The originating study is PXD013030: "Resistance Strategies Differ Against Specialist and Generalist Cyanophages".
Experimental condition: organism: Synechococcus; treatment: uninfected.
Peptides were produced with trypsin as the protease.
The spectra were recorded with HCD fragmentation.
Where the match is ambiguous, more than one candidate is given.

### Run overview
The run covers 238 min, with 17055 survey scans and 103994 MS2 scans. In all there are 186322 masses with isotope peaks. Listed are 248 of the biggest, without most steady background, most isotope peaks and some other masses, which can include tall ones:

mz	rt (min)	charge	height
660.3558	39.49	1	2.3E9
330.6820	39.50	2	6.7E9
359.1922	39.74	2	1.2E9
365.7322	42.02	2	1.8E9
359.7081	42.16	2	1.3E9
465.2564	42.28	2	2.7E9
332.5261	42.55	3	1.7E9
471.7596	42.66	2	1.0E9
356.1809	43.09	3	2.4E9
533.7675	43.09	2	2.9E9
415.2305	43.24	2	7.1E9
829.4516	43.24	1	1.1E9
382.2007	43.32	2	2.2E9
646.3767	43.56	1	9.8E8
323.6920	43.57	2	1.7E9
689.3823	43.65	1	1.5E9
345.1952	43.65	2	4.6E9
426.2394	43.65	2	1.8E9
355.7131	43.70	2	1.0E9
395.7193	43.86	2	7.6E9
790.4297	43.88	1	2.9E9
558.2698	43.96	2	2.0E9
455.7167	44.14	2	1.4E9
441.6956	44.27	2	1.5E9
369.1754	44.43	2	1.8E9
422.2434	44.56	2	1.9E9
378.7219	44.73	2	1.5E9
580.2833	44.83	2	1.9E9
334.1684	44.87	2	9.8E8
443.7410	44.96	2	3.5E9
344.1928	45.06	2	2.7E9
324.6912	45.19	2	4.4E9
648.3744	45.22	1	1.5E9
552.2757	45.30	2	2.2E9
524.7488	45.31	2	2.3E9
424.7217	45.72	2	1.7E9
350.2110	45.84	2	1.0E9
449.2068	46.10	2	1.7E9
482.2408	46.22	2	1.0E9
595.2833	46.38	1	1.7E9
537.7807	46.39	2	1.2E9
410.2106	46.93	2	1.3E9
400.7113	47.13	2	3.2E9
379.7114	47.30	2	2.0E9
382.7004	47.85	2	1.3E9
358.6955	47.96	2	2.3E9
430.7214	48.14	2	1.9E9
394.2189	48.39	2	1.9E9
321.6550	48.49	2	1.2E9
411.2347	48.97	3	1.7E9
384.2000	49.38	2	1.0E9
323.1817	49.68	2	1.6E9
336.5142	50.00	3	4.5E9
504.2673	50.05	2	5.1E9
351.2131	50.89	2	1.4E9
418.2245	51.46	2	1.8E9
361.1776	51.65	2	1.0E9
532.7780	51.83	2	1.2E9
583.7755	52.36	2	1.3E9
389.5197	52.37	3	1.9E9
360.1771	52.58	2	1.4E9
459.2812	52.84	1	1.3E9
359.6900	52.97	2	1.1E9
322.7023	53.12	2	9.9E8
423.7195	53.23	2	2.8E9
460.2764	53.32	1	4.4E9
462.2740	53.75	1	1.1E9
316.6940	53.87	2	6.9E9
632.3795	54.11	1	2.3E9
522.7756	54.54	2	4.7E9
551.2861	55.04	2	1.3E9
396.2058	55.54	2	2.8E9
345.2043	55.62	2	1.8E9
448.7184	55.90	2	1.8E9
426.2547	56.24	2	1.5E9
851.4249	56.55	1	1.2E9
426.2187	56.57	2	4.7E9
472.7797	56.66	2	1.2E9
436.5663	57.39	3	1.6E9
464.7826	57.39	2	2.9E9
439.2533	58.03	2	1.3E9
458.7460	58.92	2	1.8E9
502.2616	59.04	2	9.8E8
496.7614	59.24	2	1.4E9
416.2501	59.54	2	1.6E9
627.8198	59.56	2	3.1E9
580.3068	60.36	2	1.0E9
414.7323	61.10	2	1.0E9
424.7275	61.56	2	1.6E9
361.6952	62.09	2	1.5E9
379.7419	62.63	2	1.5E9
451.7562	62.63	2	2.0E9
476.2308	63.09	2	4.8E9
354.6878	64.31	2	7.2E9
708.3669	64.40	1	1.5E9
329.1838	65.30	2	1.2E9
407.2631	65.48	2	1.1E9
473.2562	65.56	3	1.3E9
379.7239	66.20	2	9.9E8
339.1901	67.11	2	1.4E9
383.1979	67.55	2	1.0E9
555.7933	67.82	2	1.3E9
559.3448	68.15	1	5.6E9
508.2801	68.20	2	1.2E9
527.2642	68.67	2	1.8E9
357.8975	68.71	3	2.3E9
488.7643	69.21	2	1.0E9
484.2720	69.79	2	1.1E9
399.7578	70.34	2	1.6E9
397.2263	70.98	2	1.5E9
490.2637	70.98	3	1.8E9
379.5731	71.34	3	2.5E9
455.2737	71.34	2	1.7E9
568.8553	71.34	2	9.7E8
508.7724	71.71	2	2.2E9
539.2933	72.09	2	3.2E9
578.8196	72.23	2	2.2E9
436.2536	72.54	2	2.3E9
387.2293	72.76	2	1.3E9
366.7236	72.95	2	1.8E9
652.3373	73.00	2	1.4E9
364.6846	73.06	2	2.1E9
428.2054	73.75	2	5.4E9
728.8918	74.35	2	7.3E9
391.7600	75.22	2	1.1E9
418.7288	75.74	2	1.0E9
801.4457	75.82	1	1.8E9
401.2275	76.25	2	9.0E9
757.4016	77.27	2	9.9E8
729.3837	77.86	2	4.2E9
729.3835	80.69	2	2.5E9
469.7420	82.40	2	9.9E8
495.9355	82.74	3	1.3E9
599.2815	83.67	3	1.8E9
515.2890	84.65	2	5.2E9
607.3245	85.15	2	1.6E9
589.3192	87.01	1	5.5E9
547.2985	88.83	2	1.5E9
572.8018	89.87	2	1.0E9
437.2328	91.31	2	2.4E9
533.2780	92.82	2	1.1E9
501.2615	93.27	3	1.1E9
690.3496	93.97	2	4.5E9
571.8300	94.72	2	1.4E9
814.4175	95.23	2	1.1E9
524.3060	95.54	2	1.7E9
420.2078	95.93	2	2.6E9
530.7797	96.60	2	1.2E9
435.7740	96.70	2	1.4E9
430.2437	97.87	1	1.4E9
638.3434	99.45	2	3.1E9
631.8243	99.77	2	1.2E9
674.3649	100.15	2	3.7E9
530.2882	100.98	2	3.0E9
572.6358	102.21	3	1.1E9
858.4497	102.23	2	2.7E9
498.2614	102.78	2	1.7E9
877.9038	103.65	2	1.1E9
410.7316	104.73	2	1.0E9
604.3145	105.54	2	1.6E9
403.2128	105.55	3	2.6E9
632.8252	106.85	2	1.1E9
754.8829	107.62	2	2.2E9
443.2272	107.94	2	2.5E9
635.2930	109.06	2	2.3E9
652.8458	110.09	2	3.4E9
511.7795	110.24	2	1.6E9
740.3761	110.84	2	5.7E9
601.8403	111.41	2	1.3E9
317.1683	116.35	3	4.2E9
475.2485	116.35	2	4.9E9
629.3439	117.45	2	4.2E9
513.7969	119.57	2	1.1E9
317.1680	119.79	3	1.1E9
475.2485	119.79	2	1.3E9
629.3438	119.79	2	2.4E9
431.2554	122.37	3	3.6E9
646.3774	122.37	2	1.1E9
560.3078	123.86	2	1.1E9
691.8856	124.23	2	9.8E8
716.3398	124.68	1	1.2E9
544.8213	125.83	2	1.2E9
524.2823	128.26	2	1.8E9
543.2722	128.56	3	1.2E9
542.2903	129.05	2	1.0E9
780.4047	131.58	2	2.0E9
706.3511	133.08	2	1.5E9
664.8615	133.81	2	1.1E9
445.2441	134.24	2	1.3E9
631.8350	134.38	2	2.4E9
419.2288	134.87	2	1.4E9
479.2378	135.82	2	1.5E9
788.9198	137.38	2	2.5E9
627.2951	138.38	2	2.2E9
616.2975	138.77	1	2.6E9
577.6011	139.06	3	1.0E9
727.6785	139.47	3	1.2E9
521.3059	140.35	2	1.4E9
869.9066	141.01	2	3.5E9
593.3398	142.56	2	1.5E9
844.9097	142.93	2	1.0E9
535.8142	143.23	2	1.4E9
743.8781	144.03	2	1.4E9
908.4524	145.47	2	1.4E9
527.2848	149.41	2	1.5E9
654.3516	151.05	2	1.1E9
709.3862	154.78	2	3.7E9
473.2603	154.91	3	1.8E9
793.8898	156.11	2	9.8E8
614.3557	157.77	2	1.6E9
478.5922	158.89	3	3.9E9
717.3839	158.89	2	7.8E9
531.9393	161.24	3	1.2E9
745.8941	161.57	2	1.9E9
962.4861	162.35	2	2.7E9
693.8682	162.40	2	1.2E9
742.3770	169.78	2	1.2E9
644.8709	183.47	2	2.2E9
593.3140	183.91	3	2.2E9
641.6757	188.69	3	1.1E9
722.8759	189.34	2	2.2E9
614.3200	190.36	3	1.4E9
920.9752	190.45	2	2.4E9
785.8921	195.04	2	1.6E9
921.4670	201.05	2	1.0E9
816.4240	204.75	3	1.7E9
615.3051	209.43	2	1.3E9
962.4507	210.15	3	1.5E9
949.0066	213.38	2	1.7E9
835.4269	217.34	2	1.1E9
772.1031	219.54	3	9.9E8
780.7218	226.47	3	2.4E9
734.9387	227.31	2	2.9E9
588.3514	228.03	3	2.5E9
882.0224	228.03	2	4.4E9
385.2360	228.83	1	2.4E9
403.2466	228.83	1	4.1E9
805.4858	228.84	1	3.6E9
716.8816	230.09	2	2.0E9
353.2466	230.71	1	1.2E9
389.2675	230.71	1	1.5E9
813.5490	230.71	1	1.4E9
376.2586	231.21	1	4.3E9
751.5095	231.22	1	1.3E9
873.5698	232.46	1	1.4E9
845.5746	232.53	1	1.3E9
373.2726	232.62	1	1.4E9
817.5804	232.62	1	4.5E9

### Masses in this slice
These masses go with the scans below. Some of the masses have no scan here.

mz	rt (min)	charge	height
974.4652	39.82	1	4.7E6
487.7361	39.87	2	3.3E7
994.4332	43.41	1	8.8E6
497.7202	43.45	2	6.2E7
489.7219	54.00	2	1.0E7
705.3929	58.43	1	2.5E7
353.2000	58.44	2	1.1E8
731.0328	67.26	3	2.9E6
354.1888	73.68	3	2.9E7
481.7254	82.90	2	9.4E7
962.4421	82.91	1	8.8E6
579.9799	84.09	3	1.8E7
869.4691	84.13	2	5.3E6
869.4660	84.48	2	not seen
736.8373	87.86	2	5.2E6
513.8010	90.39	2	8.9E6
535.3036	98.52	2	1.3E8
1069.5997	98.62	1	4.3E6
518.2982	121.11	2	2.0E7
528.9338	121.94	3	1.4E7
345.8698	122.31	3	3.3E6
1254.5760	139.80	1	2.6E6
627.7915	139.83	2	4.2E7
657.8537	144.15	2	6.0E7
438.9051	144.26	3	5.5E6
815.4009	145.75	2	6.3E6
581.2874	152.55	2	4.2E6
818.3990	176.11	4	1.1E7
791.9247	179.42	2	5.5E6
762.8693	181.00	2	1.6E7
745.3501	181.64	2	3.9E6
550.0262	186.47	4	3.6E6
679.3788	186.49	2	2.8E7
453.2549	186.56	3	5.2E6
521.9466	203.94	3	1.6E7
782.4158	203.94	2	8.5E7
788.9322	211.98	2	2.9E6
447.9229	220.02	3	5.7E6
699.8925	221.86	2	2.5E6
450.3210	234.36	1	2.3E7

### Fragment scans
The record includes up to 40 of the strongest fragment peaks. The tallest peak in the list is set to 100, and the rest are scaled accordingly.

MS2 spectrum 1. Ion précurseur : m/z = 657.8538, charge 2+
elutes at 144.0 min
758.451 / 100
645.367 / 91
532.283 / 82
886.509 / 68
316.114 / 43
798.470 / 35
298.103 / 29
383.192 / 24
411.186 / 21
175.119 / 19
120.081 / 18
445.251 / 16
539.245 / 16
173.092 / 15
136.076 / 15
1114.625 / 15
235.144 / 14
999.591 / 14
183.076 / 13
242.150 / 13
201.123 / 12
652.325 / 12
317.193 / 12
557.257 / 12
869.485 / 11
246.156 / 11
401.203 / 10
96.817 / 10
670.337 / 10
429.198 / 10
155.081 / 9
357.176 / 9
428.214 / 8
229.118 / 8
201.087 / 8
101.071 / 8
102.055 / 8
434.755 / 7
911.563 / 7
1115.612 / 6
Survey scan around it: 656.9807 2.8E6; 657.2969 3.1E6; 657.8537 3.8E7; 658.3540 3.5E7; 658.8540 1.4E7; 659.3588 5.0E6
Candidate: EADLQLLSQAAR
Conf.: 99%
Next best: none close
Labelled peaks: 101.071 is immonium Q, 102.055 is a_1, 173.092 is a_2, 175.119 is y_1, 183.076 is b_2-H2O, 201.087 is b_2, 201.123 is int LS, 229.118 is int DL, 242.150 is int LQ, 246.156 is y_2, 298.103 is b_3-H2O, 316.114 is b_3, 317.193 is y_3, 357.176 is int DLQ, 401.203 is a_4, 411.186 is b_4-H2O, 428.214 is int ADLQ, 429.198 is b_4, 434.755 is y_8-H2O²⁺, 445.251 is y_4, 532.283 is y_5, 539.245 is b_5-H2O, 557.257 is b_5, 645.367 is y_6, 652.325 is b_6-H2O, 670.337 is b_6, 758.451 is y_7, 869.485 is y_8-NH3, 886.509 is y_8, 999.591 is y_9, 1114.625 is y_10

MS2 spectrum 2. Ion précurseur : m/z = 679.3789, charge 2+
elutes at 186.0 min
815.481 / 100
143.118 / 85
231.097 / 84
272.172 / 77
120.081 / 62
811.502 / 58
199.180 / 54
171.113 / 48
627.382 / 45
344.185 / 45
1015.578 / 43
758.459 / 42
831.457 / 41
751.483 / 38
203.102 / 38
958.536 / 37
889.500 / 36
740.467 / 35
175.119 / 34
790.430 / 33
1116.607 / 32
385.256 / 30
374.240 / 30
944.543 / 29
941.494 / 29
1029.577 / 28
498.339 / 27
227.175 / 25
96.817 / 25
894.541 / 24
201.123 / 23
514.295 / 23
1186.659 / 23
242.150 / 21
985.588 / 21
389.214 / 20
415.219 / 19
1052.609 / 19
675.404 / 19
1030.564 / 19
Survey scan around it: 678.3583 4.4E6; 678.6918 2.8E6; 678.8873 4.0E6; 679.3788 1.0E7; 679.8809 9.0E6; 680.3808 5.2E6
Candidate: GALSAM[Oxidation]ALELLPR
Conf.: 99%
Next best: none close
Labelled peaks: 175.119 is y_1, 242.150 is b_3, 272.172 is y_2, 385.256 is y_3, 498.339 is y_4, 627.382 is y_5, 740.467 is y_6, 811.502 is y_7, 894.541 is y_8-CH4SO, 958.536 is y_8, 1029.577 is y_9, 1052.609 is y_10-CH4SO, 1116.607 is y_10

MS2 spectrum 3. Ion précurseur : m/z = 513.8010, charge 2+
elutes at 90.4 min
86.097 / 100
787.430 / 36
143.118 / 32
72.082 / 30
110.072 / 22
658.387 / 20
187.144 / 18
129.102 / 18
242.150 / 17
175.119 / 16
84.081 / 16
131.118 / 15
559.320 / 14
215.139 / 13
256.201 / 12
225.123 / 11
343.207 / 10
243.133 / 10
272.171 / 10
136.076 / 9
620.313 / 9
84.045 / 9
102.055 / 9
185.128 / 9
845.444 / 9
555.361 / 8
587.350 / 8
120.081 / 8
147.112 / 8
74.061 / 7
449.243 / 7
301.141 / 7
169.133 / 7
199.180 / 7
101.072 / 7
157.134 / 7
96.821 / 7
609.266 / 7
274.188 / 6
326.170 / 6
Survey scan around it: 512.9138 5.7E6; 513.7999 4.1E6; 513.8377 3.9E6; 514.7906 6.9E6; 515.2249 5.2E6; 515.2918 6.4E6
Candidate: LETQLVPAR
Conf.: 95%
Next best: none close
Labelled peaks: 72.082 is immonium V, 74.061 is immonium T, 84.045 is immonium E-H2O, 86.097 is immonium L/I, 101.072 is immonium Q, 102.055 is immonium E, 175.119 is y_1, 215.139 is a_2, 225.123 is b_2-H2O, 243.133 is b_2, 326.170 is b_3-H2O, 343.207 is y_3, 555.361 is y_5

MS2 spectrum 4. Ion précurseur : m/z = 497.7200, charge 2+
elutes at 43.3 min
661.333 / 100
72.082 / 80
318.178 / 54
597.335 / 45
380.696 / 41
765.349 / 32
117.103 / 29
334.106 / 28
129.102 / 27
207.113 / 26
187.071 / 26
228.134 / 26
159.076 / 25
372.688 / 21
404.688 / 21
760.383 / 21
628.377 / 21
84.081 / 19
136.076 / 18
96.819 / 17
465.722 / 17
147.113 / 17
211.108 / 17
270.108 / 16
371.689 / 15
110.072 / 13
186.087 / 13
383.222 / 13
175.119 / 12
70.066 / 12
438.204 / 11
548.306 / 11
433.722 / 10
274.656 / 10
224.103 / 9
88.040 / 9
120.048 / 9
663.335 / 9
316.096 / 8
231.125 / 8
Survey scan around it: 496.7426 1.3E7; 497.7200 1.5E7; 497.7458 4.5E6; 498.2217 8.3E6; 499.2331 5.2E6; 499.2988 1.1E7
Candidate: DAM[Oxidation]PNM[Oxidation]GVK
Conf.: 90%
Next best: none close
Labelled peaks: 70.066 is immonium P, 72.082 is immonium V, 84.081 is immonium K-NH3, 88.040 is a_1, 129.102 is y_1-H2O, 147.113 is y_1, 159.076 is a_2, 187.071 is b_2, 270.108 is b_3-CH4SO, 316.096 is b_3-H2O, 334.106 is b_3, 372.688 is y_7-CH4SO²⁺, 404.688 is y_7²⁺, 465.722 is prec-CH4SO²⁺, 597.335 is y_6-CH4SO, 661.333 is y_6

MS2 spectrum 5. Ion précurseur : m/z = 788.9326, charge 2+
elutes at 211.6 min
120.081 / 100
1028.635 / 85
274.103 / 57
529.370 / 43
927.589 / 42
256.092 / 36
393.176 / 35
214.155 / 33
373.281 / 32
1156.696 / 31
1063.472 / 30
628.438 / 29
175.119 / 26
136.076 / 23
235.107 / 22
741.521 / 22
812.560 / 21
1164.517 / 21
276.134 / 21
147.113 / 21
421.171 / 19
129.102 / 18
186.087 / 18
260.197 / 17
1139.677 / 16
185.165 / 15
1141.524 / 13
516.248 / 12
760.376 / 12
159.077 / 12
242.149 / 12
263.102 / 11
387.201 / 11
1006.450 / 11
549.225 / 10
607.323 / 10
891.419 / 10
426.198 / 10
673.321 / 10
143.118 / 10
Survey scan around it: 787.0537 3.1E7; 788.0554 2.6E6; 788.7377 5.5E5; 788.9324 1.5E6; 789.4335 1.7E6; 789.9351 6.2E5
Candidate: ASDFQTDAIVGVLLK
Conf.: 99%
Next best: none close
Labelled peaks: 120.081 is immonium F, 129.102 is y_1-H2O, 147.113 is y_1, 159.077 is b_2, 235.107 is int DF-CO, 256.092 is b_3-H2O, 260.197 is y_2, 263.102 is int DF, 274.103 is b_3, 276.134 is int FQ, 373.281 is y_3, 393.176 is a_4, 421.171 is b_4, 529.370 is y_5, 549.225 is b_5, 628.438 is y_6, 741.521 is y_7, 812.560 is y_8, 927.589 is y_9, 1028.635 is y_10, 1156.696 is y_11

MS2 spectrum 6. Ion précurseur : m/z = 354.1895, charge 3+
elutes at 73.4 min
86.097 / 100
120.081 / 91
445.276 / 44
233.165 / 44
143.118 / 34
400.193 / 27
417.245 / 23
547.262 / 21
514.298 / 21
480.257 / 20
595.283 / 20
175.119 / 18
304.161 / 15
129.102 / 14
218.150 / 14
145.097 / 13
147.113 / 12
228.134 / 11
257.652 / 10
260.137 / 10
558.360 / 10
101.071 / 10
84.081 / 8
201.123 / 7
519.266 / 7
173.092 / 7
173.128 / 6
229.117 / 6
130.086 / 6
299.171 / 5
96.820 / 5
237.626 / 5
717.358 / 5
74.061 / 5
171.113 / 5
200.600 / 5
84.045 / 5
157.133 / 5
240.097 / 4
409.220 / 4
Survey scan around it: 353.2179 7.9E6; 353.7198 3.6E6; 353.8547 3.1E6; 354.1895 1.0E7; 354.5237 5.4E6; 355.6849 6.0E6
Candidate: not identified

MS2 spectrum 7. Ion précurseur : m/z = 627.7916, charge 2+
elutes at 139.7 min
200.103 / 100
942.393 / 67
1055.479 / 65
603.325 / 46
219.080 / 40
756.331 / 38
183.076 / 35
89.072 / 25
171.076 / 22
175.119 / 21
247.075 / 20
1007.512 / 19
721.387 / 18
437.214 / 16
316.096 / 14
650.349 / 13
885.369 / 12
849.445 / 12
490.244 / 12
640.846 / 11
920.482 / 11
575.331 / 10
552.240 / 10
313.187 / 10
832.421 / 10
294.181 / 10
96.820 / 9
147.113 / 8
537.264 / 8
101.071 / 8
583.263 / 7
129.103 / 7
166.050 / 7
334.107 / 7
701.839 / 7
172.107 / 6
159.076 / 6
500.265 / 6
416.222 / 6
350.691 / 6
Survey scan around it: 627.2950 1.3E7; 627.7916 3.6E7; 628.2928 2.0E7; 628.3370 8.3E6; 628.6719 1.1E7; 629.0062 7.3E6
Candidate: AQLGEGFDFDR
Conf.: 99%
Next best: none close
Labelled peaks: 101.071 is immonium Q, 172.107 is a_2, 175.119 is y_1, 183.076 is b_2-NH3, 200.103 is b_2, 313.187 is b_3, 437.214 is y_3, 552.240 is y_4, 583.263 is y_10-H2O²⁺, 756.331 is y_6, 885.369 is y_7, 942.393 is y_8, 1055.479 is y_9
Likely co-fragmented peptide: DMSAQALNEFK [z=2] - 147.113 is y_1, 247.075 is b_2, 294.181 is y_2, 334.107 is b_3, 537.264 is y_4, 650.349 is y_5, 721.387 is y_6, 849.445 is y_7, 920.482 is y_8, 1007.512 is y_9

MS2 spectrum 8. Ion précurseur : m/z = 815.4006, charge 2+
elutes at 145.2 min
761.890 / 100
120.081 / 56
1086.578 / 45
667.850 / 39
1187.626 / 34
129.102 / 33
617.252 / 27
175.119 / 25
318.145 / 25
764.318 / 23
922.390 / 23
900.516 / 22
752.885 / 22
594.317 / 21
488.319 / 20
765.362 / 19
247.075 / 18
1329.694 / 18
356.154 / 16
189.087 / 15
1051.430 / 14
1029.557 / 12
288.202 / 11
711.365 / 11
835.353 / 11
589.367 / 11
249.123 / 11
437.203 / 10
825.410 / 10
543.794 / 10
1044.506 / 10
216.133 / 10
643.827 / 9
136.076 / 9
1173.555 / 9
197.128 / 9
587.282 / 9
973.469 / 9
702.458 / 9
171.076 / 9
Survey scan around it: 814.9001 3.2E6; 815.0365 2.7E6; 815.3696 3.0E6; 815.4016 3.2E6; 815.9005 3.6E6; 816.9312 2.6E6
Candidate: unknown

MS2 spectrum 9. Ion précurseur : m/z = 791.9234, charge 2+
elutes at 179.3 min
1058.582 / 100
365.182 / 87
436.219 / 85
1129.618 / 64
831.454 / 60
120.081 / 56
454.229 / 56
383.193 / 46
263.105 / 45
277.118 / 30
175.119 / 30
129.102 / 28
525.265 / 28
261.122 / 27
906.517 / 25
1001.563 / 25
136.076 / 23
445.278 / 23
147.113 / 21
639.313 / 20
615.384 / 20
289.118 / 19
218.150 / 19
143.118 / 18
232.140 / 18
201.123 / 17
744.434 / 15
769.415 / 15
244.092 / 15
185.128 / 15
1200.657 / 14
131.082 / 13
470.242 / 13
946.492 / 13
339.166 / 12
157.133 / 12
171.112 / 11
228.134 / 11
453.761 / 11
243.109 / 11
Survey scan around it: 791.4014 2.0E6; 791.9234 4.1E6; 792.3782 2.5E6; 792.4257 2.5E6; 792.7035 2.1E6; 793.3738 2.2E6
Candidate: [Gln->pyro-Glu]-QLGTAAGGLSEGLGGIAK
Conf.: 99%
Next best: none close
Labelled peaks: 129.102 is y_1-H2O, 143.118 is int LG-CO, 147.113 is y_1, 157.133 is int IA-CO, 171.112 is int LG, 185.128 is int IA, 201.123 is y_2-NH3, 218.150 is y_2, 228.134 is int GGL, 365.182 is b_4-H2O, 383.193 is b_4, 436.219 is b_5-H2O, 445.278 is y_5, 454.229 is b_5, 525.265 is b_6, 615.384 is y_7, 639.313 is b_8, 744.434 is y_8, 831.454 is y_9, 1001.563 is y_11, 1058.582 is y_12, 1129.618 is y_13, 1200.657 is y_14

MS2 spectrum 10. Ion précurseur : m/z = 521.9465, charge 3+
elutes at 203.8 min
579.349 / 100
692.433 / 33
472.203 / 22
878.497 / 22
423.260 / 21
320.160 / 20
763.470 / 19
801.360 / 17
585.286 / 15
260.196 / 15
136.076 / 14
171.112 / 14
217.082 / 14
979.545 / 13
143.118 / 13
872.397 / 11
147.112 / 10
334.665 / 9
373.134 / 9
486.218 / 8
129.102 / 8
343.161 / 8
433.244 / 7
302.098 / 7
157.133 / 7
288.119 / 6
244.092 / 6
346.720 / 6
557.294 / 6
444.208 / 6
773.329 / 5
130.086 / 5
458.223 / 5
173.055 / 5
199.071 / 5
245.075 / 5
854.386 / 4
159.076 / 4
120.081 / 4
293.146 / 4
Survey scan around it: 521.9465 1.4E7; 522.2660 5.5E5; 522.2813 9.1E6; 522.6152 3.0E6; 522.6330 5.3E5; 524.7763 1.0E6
Candidate: VAGDEITDAIGVYLK
Conf.: 99%
Next best: none close
Labelled peaks: 129.102 is y_1-H2O, 130.086 is y_1-NH3, 136.076 is immonium Y, 143.118 is a_2, 147.112 is y_1, 171.112 is b_2, 173.055 is int GD, 199.071 is int TD-H2O, 217.082 is int TD, 244.092 is int AGD, 245.075 is int DE, 260.196 is y_2, 288.119 is int TDA, 302.098 is int GDE, 320.160 is int GVY, 343.161 is b_4, 346.720 is y_6²⁺, 373.134 is int AGDE, 423.260 is y_3, 433.244 is int IGVY, 444.208 is a_5, 472.203 is b_5, 557.294 is a_6, 579.349 is y_5, 585.286 is b_6, 692.433 is y_6, 763.470 is y_7, 801.360 is b_8, 854.386 is b_9-H2O, 872.397 is b_9, 878.497 is y_8, 979.545 is y_9

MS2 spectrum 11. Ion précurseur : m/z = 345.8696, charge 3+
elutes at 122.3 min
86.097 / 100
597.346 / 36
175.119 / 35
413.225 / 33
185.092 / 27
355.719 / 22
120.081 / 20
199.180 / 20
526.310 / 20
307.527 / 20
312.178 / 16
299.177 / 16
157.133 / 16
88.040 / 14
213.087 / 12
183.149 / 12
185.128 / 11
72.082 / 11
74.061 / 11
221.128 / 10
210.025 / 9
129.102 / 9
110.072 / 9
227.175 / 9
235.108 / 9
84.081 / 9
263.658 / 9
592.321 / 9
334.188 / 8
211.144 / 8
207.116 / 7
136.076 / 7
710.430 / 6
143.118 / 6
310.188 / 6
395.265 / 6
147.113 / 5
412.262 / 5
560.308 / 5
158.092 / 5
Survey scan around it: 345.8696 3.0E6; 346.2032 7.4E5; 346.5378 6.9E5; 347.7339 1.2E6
Candidate: DPLLALTHR
Conf.: 99%
Next best: none close
Labelled peaks: 74.061 is immonium T, 86.097 is immonium L/I, 88.040 is a_1, 110.072 is immonium H, 157.133 is int LA-CO, 158.092 is y_1-NH3, 175.119 is y_1, 183.149 is int PL-CO, 185.092 is a_2, 185.128 is int LA, 199.180 is int LL-CO, 207.116 is y_3²⁺, 211.144 is int PL, 213.087 is b_2, 227.175 is int LL, 263.658 is y_4²⁺, 299.177 is y_5²⁺, 307.527 is y_8³⁺, 312.178 is y_2, 355.719 is y_6²⁺, 395.265 is int PLLA, 412.262 is y_7²⁺, 413.225 is y_3, 526.310 is y_4, 597.346 is y_5, 710.430 is y_6

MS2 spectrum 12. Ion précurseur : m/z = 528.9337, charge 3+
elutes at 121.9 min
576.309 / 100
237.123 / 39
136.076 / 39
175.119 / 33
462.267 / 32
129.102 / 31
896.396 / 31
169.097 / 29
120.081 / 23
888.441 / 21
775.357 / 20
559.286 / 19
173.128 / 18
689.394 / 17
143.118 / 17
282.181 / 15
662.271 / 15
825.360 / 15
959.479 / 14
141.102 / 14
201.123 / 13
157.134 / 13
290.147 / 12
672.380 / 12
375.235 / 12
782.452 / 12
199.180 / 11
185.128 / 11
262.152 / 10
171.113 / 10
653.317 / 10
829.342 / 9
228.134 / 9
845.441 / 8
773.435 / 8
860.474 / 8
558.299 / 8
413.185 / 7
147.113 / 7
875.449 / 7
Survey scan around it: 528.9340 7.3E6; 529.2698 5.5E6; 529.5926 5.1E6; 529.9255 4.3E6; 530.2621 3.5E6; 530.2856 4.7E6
Candidate: TKTSYEDAINSLSR
Conf.: 99%
Next best: none close
Labelled peaks: 136.076 is immonium Y, 157.134 is int AI-CO, 173.128 is int SL-CO, 175.119 is y_1, 185.128 is int AI, 201.123 is int SL, 228.134 is int IN, 262.152 is y_2, 375.235 is y_3, 413.185 is b_7²⁺, 462.267 is y_4, 558.299 is y_5-H2O, 559.286 is y_5-NH3, 576.309 is y_5, 653.317 is b_12-H2O²⁺, 689.394 is y_6, 825.360 is b_7, 875.449 is y_8, 896.396 is b_8

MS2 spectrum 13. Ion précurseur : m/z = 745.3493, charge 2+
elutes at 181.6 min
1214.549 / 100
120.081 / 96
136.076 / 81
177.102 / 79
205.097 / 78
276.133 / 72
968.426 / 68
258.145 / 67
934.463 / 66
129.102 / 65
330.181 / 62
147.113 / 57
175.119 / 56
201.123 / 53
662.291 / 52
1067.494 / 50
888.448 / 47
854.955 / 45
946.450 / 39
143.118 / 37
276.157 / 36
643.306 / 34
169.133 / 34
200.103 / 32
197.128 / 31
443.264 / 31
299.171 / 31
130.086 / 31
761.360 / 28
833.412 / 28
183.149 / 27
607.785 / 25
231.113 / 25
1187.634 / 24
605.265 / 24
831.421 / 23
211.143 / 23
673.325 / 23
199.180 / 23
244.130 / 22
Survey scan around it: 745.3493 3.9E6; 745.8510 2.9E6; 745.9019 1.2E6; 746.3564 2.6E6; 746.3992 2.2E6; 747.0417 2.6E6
Candidate: GFAFVDLANAADEK with a sodium ion in place of a proton (+21.982 Da); the site is not settled
Conf.: 90%
Next best: none close
Labelled peaks: 120.081 is immonium F, 129.102 is y_1-H2O, 130.086 is y_1-NH3, 147.113 is y_1, 177.102 is a_2, 205.097 is b_2, 258.145 is y_2-H2O, 276.133 is b_3, 276.157 is y_2, 299.171 is int LAN, 607.785 is y_11²⁺, 643.306 is y_12²⁺, 831.421 is y_8, 968.426 is y_9, 1067.494 is y_10, 1214.549 is b_12

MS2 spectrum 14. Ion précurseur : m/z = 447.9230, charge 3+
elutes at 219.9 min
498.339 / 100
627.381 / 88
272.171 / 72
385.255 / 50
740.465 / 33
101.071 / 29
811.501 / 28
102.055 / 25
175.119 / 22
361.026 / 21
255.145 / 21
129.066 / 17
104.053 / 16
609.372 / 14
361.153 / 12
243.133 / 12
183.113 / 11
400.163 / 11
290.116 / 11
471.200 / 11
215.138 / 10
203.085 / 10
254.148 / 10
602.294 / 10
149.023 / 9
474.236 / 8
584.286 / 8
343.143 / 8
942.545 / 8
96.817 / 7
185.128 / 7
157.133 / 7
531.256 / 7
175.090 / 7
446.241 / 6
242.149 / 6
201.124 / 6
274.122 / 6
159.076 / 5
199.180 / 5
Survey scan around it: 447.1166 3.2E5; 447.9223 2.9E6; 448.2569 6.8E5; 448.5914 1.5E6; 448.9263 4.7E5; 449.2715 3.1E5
Compared with scan 2, this peptide measures about 16.00 Da lighter. Shared peaks include scan 2's b_3, y_1, y_2, y_3, y_4, y_5, y_6 and y_7. Moved by the same mass: scan 2's y_8 to 942.545.
Candidate: GALSAMALELLPR
Conf.: 99%
Next best: none close
Labelled peaks: 101.071 is a_2, 102.055 is immonium E, 104.053 is immonium M, 129.066 is b_2, 157.133 is int AL-CO, 159.076 is int SA, 175.090 is int AM-CO, 175.119 is y_1, 183.113 is int LS-H2O, 185.128 is int AL, 201.124 is int LS, 203.085 is int AM, 215.138 is int LE-CO, 242.149 is b_3, 243.133 is int LE, 255.145 is y_2-NH3, 272.171 is y_2, 274.122 is int AMA, 290.116 is int SAM, 361.153 is int SAMA, 385.255 is y_3, 498.339 is y_4, 531.256 is b_6, 584.286 is b_7-H2O, 602.294 is b_7, 609.372 is y_5-H2O, 627.381 is y_5, 740.465 is y_6, 811.501 is y_7, 942.545 is y_8

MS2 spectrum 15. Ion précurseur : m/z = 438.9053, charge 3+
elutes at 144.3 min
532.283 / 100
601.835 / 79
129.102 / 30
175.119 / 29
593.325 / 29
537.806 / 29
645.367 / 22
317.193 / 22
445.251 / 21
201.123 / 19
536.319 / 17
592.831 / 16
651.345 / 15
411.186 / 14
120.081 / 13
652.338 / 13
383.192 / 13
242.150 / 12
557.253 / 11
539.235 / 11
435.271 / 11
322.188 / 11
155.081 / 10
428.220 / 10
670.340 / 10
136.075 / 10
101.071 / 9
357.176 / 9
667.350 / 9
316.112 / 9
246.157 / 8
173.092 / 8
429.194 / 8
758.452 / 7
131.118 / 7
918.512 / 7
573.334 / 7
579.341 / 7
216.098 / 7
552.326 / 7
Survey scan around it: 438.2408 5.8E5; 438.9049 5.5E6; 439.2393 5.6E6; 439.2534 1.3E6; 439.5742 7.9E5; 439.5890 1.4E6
The same neutral mass as scan 1, in a different charge state and at about the same time. Recurring here: that scan's b_6, y_1, y_2, y_3, y_4, y_5, y_6 and y_7.
Candidate: EADLQLLSQAAR
Conf.: 99%
Next best: none close
Labelled peaks: 101.071 is immonium Q, 173.092 is a_2, 175.119 is y_1, 201.123 is int LS, 216.098 is int SQ, 246.157 is y_2, 316.112 is b_3, 317.193 is y_3, 357.176 is int DLQ, 411.186 is b_4-H2O, 428.220 is y_4-NH3, 429.194 is b_4, 445.251 is y_4, 532.283 is y_5, 557.253 is b_5, 645.367 is y_6, 670.340 is b_6, 758.452 is y_7
Likely co-fragmented peptide: IQRPGLDTLFR [z=3] - 242.150 is b_2, 322.188 is y_2, 435.271 is y_3, 536.319 is y_4, 552.326 is b_5, 651.345 is y_5

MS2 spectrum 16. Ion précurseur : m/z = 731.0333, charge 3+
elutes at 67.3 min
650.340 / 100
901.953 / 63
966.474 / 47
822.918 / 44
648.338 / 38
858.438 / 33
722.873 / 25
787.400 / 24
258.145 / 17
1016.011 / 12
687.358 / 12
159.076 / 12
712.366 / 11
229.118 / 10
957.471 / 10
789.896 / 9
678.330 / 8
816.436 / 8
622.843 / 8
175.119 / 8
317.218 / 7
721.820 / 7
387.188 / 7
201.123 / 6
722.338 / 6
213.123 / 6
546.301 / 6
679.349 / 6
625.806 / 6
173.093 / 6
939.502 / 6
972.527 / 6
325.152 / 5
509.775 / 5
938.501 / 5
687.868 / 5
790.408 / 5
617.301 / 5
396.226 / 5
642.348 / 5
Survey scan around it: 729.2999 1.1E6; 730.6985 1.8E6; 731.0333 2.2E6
Candidate: not identified

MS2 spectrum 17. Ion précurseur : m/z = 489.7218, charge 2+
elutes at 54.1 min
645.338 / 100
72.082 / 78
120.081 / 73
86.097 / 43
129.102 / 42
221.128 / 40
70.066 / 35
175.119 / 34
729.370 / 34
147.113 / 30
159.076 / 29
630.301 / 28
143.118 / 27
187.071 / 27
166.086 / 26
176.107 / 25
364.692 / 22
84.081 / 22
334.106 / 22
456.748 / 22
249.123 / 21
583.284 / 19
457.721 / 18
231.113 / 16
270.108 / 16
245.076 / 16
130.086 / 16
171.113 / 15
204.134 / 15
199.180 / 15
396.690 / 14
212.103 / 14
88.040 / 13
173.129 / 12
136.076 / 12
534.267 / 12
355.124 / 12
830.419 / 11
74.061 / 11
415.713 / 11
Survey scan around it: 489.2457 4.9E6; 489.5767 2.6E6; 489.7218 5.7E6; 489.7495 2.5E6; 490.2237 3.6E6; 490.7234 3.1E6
Compared with scan 4, this peptide measures about 16.00 Da lighter. The peaks in common include that scan's b_2, b_3 and y_1. Moved by the same mass, divided by the ion's charge: that scan's y_6 to 645.338, y_7²⁺ to 396.690.
Candidate: DAM[Oxidation]PNMGVK
Conf.: 90%
Next best: none close
Labelled peaks: 70.066 is immonium P, 72.082 is immonium V, 84.081 is immonium K-NH3, 88.040 is a_1, 129.102 is y_1-H2O, 130.086 is y_1-NH3, 147.113 is y_1, 159.076 is a_2, 187.071 is b_2, 270.108 is b_3-CH4SO, 334.106 is b_3, 364.692 is y_7-CH4SO²⁺, 396.690 is y_7²⁺, 457.721 is prec-CH4SO²⁺, 645.338 is y_6

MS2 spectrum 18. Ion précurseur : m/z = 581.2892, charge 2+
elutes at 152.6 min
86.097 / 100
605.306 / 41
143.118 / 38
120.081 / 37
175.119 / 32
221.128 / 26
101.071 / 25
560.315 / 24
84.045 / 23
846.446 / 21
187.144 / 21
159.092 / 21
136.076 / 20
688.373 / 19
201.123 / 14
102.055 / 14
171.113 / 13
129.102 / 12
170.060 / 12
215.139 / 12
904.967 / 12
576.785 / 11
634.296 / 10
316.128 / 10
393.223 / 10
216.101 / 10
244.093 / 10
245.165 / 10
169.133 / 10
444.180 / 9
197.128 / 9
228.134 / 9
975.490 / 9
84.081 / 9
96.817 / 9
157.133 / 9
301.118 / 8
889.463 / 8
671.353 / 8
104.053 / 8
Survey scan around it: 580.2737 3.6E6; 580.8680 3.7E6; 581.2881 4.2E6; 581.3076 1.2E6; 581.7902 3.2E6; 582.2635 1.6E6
Candidate: WEQIPDFAR
Conf.: 99%
Next best: none close
Labelled peaks: 84.045 is immonium E-H2O, 86.097 is immonium L/I, 101.071 is immonium Q, 102.055 is immonium E, 120.081 is immonium F, 159.092 is immonium W, 175.119 is y_1, 316.128 is b_2, 393.223 is y_3, 444.180 is b_3, 605.306 is y_5, 846.446 is y_7, 975.490 is y_8

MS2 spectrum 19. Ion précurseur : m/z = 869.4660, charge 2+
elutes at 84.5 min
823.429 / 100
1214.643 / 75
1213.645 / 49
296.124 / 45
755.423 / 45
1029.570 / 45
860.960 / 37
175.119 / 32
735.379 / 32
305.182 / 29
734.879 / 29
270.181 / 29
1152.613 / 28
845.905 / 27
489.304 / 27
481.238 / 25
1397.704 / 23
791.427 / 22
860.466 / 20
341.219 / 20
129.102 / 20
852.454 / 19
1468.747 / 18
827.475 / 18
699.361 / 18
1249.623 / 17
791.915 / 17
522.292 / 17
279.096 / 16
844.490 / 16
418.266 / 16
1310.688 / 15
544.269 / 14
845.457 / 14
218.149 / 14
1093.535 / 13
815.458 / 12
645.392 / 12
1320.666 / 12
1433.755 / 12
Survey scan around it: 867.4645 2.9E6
Candidate: GVIASSAGNHAQGVALSAK
Conf.: 99%
Next best: none close
Labelled peaks: 129.102 is a_2, 218.149 is y_2, 270.181 is b_3, 305.182 is y_3, 341.219 is b_4, 418.266 is y_4, 489.304 is y_5, 645.392 is y_7, 699.361 is y_15²⁺, 734.879 is y_16²⁺, 735.379 is y_16²⁺ iso1, 791.427 is y_17²⁺, 844.490 is y_9, 860.466 is prec-H2O²⁺, 860.960 is prec-NH3²⁺, 1093.535 is b_12, 1152.613 is y_12, 1249.623 is b_14, 1310.688 is y_14, 1320.666 is b_15, 1397.704 is y_15, 1433.755 is b_16, 1468.747 is y_16

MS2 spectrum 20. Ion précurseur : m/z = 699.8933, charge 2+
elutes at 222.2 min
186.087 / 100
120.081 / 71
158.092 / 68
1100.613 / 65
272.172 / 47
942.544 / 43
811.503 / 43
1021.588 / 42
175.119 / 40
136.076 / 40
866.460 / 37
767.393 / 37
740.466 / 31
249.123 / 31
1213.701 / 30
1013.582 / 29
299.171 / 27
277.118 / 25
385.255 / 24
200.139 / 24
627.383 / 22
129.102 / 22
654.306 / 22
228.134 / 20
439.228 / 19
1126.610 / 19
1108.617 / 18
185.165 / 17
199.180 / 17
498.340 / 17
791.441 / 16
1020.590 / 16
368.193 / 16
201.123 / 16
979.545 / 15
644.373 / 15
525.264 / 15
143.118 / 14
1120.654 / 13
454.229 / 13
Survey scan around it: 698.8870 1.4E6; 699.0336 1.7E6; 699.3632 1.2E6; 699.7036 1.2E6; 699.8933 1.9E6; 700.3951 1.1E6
Against scan 14, the neutral mass is about 57.02 Da heavier. Recurring here: that scan's y_1, y_2, y_3, y_4, y_5, y_6, y_7 and y_8. Moved by the same mass: scan 14's b_2 to 186.087, b_3 to 299.171.
Candidate: [Carbamidomethyl]-GALSAMALELLPR
Conf.: 70%
Next best: none close
Labelled peaks: 158.092 is a_2, 175.119 is y_1, 186.087 is b_2, 201.123 is int LS, 272.172 is y_2, 299.171 is b_3, 368.193 is b_4-H2O, 385.255 is y_3, 439.228 is b_5-H2O, 498.340 is y_4, 627.383 is y_5, 740.466 is y_6, 811.503 is y_7, 942.544 is y_8, 1013.582 is y_9, 1100.613 is y_10, 1213.701 is y_11

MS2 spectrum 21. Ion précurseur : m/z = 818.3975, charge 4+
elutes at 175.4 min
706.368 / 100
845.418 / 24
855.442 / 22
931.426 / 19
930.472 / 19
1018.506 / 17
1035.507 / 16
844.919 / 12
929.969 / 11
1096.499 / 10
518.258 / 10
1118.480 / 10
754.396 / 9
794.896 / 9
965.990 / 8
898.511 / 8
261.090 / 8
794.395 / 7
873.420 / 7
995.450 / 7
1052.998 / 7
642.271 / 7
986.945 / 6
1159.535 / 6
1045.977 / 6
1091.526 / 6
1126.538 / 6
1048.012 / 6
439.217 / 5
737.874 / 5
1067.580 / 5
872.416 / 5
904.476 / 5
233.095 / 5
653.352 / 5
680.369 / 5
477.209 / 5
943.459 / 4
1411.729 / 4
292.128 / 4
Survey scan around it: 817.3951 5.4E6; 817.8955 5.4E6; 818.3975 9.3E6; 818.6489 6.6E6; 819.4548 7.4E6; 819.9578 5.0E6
Candidate: EDAGPTAHPVKPAEYQAIDNFYTTTIYEK via the M+1 peak
Conf.: 90%
Next best: none close
Labelled peaks: 439.217 is y_3, 642.271 is b_7, 653.352 is y_5, 754.396 is y_6, 855.442 is y_7, 1018.506 is y_8, 1052.998 is b_20²⁺, 1126.538 is b_21²⁺

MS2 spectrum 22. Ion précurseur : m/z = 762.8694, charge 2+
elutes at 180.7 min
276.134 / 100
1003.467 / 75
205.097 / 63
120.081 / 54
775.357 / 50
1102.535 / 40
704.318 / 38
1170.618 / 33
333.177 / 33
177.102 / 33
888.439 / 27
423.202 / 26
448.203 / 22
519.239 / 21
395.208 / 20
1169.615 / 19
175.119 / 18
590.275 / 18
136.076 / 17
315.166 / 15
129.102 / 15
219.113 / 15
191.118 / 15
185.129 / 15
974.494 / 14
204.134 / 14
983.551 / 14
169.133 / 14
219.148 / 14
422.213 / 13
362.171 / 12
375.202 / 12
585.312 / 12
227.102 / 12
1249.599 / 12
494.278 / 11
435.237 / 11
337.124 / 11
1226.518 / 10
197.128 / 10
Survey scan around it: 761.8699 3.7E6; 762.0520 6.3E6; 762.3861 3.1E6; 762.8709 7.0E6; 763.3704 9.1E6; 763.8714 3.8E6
Candidate: GFAFVDLANAADE[Carbamidomethyl]K
Conf.: 45%
Next best: GFAFVDLANAADEK[Carbamidomethyl] (30%)
The peaks do not settle the modification site.
Labelled peaks under the best match: 120.081 is immonium F, 129.102 is y_1-H2O, 177.102 is a_2, 185.129 is int LA, 191.118 is int FA-CO, 205.097 is b_2, 219.113 is int FA, 276.134 is b_3, 315.166 is y_2-H2O, 333.177 is y_2, 362.171 is int FVD, 395.208 is a_4, 423.202 is b_4, 448.203 is y_3, 519.239 is y_4, 590.275 is y_5, 704.318 is y_6, 775.357 is y_7, 888.439 is y_8, 1003.467 is y_9, 1102.535 is y_10, 1249.599 is y_11

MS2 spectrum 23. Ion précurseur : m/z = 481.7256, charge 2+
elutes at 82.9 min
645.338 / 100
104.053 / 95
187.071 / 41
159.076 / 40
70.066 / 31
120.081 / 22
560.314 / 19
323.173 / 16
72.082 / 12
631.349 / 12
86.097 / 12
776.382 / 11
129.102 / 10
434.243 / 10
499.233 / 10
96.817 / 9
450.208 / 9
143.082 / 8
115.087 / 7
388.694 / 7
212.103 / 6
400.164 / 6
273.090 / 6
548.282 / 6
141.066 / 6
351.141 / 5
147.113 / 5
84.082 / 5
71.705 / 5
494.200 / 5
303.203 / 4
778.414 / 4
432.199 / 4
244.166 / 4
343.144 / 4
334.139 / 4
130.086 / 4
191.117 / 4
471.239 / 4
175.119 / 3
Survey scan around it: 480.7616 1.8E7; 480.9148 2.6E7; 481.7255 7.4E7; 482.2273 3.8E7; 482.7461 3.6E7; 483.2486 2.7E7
Relative to scan 17, the neutral mass is about 15.99 Da lighter. The peaks in common include that scan's b_2, y_1 and y_6. Moved by the same mass, divided by the ion's charge: that scan's y_7²⁺ to 388.694.
Candidate: DAMPNMGVK
Conf.: 99%
Next best: none close
Labelled peaks: 70.066 is immonium P, 72.082 is immonium V, 84.082 is immonium K-NH3, 104.053 is immonium M, 129.102 is y_1-H2O, 130.086 is y_1-NH3, 147.113 is y_1, 159.076 is a_2, 187.071 is b_2, 212.103 is int PN, 303.203 is y_3, 323.173 is y_6²⁺, 343.144 is int MPN, 388.694 is y_7²⁺, 400.164 is int PNMG, 434.243 is y_4, 499.233 is int PNMGV, 548.282 is y_5, 645.338 is y_6, 776.382 is y_7

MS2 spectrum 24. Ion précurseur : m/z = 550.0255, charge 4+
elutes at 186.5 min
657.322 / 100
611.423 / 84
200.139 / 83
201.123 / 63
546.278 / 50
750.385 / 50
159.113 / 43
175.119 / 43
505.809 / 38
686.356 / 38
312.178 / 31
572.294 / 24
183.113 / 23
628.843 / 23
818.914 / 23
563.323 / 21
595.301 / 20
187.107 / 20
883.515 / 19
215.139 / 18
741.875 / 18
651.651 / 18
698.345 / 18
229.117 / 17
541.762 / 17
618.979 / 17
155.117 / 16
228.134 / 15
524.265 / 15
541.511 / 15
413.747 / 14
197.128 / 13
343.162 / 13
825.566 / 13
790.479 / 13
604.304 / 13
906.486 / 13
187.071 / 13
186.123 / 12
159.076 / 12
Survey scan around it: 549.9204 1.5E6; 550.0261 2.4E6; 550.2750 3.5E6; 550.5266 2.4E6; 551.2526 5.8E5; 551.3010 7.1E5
Candidate: NIDAFHQDMDALGILRPDR
Conf.: 99%
Next best: none close
Labelled peaks: 159.076 is int DA-CO, 175.119 is y_1, 187.071 is int DA, 200.139 is a_2, 201.123 is int ID-CO, 228.134 is b_2, 229.117 is int ID, 343.162 is b_3, 413.747 is y_7²⁺, 505.809 is y_9²⁺, 546.278 is y_14³⁺, 563.323 is y_10²⁺, 595.301 is y_15³⁺, 604.304 is b_16³⁺, 618.979 is y_16³⁺, 628.843 is y_11²⁺, 657.322 is y_17³⁺, 686.356 is y_12²⁺, 741.875 is y_13-NH3²⁺, 750.385 is y_13²⁺, 818.914 is y_14²⁺

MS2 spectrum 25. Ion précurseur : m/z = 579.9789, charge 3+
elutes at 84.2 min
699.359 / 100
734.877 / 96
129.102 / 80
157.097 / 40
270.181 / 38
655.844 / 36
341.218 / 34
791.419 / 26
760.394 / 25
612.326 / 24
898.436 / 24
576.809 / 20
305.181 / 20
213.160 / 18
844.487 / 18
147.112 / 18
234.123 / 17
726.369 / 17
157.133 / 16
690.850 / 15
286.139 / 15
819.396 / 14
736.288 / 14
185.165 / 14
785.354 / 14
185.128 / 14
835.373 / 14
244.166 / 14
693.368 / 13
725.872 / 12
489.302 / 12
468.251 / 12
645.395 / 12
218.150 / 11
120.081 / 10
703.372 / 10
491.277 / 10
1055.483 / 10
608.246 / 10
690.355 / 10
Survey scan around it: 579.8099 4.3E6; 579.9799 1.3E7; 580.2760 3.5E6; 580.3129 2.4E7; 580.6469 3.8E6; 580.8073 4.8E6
Same neutral mass as scan 19, at another charge and at about the same time. Shared peaks include that scan's y_2, y_3, y_5, y_7, y_9, y_15²⁺, y_16²⁺ and y_17²⁺.
Candidate: GVIASSAGNHAQGVALSAK
Conf.: 99%
Next best: none close
Labelled peaks: 129.102 is a_2, 147.112 is y_1, 157.097 is b_2, 157.133 is int IA-CO, 185.128 is int IA, 185.165 is int VI-CO, 213.160 is int VI, 218.150 is y_2, 270.181 is b_3, 305.181 is y_3, 341.218 is b_4, 489.302 is y_5, 491.277 is y_10²⁺, 576.809 is y_12²⁺, 612.326 is y_13²⁺, 645.395 is y_7, 655.844 is y_14²⁺, 690.355 is y_15-H2O²⁺, 690.850 is y_15-NH3²⁺, 699.359 is y_15²⁺, 725.872 is y_16-H2O²⁺, 726.369 is y_16-NH3²⁺, 734.877 is y_16²⁺, 791.419 is y_17²⁺, 844.487 is y_9

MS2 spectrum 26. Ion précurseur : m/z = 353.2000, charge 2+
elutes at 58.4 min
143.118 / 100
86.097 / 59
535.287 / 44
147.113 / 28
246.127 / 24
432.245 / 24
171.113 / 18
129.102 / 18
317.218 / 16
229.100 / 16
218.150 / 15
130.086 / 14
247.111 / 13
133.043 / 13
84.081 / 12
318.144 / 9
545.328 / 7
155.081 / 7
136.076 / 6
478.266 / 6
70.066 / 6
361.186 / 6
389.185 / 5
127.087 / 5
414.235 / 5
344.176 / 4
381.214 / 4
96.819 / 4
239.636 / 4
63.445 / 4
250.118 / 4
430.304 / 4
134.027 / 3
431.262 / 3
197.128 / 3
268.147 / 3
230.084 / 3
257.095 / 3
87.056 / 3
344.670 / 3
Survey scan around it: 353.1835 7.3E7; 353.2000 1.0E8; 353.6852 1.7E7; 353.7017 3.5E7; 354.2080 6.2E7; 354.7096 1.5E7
Candidate: GLGPYAK
Conf.: 99%
Next best: none close
Labelled peaks: 70.066 is immonium P, 84.081 is immonium K-NH3, 86.097 is immonium L/I, 127.087 is int GP-CO, 129.102 is y_1-H2O, 130.086 is y_1-NH3, 136.076 is immonium Y, 143.118 is a_2, 147.113 is y_1, 155.081 is int GP, 171.113 is b_2, 218.150 is y_2, 239.636 is y_4²⁺, 268.147 is y_5²⁺, 318.144 is int GPY, 381.214 is y_3, 389.185 is int GPYA, 478.266 is y_4, 535.287 is y_5

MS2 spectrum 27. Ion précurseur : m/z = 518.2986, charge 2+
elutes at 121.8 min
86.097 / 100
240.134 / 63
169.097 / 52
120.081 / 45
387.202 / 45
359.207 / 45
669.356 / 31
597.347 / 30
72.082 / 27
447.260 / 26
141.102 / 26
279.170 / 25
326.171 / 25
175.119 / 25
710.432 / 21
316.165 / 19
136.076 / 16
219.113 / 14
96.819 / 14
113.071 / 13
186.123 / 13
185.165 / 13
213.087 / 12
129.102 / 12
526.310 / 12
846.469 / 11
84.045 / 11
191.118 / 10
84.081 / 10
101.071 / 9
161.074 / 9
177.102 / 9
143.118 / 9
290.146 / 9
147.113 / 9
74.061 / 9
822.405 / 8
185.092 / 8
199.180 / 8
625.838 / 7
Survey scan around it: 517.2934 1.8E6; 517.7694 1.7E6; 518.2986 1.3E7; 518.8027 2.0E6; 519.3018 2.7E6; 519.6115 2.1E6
Same neutral mass as scan 11, at another charge. Recurring here: that scan's b_2, y_1, y_4, y_5 and y_6.
Candidate: DPLLALTHR
Conf.: 99%
Next best: none close
Labelled peaks: 74.061 is immonium T, 86.097 is immonium L/I, 175.119 is y_1, 185.092 is a_2, 213.087 is b_2, 326.171 is b_3, 526.310 is y_4, 597.347 is y_5, 710.432 is y_6

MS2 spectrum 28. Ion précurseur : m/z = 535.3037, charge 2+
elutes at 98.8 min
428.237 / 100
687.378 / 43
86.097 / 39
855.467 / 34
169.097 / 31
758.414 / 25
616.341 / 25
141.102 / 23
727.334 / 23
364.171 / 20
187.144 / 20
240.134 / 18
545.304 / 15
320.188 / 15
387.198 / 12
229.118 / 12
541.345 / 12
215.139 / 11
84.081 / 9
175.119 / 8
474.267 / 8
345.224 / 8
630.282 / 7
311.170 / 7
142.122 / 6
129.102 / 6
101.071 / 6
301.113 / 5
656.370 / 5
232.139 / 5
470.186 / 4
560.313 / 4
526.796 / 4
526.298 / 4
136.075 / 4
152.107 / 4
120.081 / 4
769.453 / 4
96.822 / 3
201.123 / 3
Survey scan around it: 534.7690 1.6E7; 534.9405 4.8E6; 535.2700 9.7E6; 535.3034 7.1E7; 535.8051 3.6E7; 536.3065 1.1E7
Candidate: LTPAAAAELGR
Conf.: 99%
Next best: none close
Labelled peaks: 86.097 is immonium L/I, 141.102 is int PA-CO, 169.097 is int PA, 175.119 is y_1, 187.144 is a_2, 215.139 is b_2, 232.139 is y_2, 240.134 is int PAA, 311.170 is int PAAA, 345.224 is y_3, 428.237 is y_9²⁺, 474.267 is y_4, 526.298 is prec-H2O²⁺, 526.796 is prec-H2O²⁺ iso1, 545.304 is y_5, 616.341 is y_6, 687.378 is y_7, 758.414 is y_8, 855.467 is y_9

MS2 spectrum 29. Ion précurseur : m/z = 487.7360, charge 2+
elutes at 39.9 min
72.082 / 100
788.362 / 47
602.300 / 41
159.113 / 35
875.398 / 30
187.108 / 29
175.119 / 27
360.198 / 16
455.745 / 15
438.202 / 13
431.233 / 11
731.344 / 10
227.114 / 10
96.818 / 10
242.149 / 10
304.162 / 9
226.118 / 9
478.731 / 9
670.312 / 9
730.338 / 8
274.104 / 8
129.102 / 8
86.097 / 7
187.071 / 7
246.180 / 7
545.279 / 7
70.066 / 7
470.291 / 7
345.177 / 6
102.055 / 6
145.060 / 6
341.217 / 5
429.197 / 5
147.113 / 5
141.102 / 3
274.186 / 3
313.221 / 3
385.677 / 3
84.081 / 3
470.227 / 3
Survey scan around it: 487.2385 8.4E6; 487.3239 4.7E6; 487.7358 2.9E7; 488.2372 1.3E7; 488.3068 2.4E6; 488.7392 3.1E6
Candidate: VSGEGNAGQR
Conf.: 99%
Next best: none close
Labelled peaks: 72.082 is immonium V, 102.055 is immonium E, 145.060 is int SG, 159.113 is a_2, 175.119 is y_1, 187.071 is int GE, 187.108 is b_2, 226.118 is b_3-H2O, 274.104 is int SGE, 360.198 is y_3, 385.677 is y_8-H2O²⁺, 429.197 is y_9-H2O²⁺, 431.233 is y_4, 438.202 is y_9²⁺, 478.731 is prec-H2O²⁺, 545.279 is y_5, 602.300 is y_6, 731.344 is y_7, 788.362 is y_8, 875.398 is y_9

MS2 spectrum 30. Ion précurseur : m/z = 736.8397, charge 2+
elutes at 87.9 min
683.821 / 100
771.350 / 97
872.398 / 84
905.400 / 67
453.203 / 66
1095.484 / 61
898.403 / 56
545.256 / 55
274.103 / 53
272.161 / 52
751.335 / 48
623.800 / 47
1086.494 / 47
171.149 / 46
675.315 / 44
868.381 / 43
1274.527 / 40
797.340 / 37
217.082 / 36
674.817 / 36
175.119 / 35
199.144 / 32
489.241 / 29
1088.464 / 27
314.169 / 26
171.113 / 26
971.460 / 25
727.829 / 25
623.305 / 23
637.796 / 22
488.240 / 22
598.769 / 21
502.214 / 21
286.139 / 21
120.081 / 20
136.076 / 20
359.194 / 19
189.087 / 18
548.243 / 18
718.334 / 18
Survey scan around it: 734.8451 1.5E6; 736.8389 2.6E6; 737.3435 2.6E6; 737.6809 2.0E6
Candidate: SEGLDVTPEPEDGK
Conf.: 99%
Next best: none close
Labelled peaks: 189.087 is a_2, 217.082 is b_2, 274.103 is b_3, 286.139 is int GLD, 502.214 is b_5, 545.256 is y_5, 727.829 is prec-H2O²⁺, 771.350 is y_7, 872.398 is y_8, 971.460 is y_9, 1086.494 is y_10

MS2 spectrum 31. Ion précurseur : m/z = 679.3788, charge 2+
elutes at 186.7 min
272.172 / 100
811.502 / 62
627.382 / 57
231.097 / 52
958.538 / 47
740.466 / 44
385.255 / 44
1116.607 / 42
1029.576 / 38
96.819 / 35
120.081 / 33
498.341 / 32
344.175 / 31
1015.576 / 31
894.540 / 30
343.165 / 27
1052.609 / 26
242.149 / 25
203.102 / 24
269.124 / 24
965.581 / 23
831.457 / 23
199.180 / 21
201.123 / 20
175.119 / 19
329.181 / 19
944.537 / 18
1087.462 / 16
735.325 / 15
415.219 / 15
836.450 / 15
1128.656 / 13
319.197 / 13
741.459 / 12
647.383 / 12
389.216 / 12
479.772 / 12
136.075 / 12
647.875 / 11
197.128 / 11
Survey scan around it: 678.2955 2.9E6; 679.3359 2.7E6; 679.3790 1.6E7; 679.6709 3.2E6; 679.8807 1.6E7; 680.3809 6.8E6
Same precursor as scan 2. Recurring here: that scan's y_3, y_4, y_5, y_6, y_7, y_8, y_9 and y_10.
Candidate: GALSAM[Oxidation]ALELLPR
Conf.: 99%
Next best: none close
Labelled peaks: 175.119 is y_1, 201.123 is int LS, 242.149 is b_3, 272.172 is y_2, 329.181 is b_4, 385.255 is y_3, 479.772 is y_8²⁺, 498.341 is y_4, 627.382 is y_5, 647.383 is prec-CH4SO²⁺, 740.466 is y_6, 811.502 is y_7, 894.540 is y_8-CH4SO, 958.538 is y_8, 965.581 is y_9-CH4SO, 1029.576 is y_9, 1052.609 is y_10-CH4SO, 1116.607 is y_10

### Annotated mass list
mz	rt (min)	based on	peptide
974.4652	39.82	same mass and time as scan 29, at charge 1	VSGEGNAGQR
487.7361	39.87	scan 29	VSGEGNAGQR
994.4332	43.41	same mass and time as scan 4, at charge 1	DAM[Oxidation]PNM[Oxidation]GVK
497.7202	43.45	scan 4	DAM[Oxidation]PNM[Oxidation]GVK
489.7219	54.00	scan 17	DAM[Oxidation]PNMGVK
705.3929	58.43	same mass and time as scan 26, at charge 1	GLGPYAK
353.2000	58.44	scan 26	GLGPYAK
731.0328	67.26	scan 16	unknown
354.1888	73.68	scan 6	unknown
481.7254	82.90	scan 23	DAMPNMGVK
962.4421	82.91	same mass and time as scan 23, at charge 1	DAMPNMGVK
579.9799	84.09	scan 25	GVIASSAGNHAQGVALSAK
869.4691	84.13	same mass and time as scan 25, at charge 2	GVIASSAGNHAQGVALSAK
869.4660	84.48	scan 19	GVIASSAGNHAQGVALSAK
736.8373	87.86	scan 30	SEGLDVTPEPEDGK
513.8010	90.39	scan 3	LETQLVPAR
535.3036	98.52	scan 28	LTPAAAAELGR
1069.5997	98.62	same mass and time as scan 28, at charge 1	LTPAAAAELGR
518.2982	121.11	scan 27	DPLLALTHR
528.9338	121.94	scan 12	TKTSYEDAINSLSR
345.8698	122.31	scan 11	DPLLALTHR
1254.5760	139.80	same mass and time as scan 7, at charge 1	AQLGEGFDFDR
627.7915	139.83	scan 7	AQLGEGFDFDR
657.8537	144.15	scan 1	EADLQLLSQAAR
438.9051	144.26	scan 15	EADLQLLSQAAR
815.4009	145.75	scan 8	unknown
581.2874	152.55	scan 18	WEQIPDFAR
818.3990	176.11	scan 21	EDAGPTAHPVKPAEYQAIDNFYTTTIYEK via the M+1 peak
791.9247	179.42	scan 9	[Gln->pyro-Glu]-QLGTAAGGLSEGLGGIAK
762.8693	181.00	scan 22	GFAFVDLANAADE[Carbamidomethyl]K (only a guess)
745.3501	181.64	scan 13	GFAFVDLANAADEK with a sodium ion in place of a proton (+21.982 Da) (unlocalised)
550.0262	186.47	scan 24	NIDAFHQDMDALGILRPDR
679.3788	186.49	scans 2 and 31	GALSAM[Oxidation]ALELLPR
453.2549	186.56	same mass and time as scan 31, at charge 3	GALSAM[Oxidation]ALELLPR
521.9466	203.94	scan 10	VAGDEITDAIGVYLK
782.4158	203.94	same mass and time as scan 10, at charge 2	VAGDEITDAIGVYLK
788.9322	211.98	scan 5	ASDFQTDAIVGVLLK
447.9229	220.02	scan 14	GALSAMALELLPR
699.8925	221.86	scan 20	[Carbamidomethyl]-GALSAMALELLPR (uncertain)
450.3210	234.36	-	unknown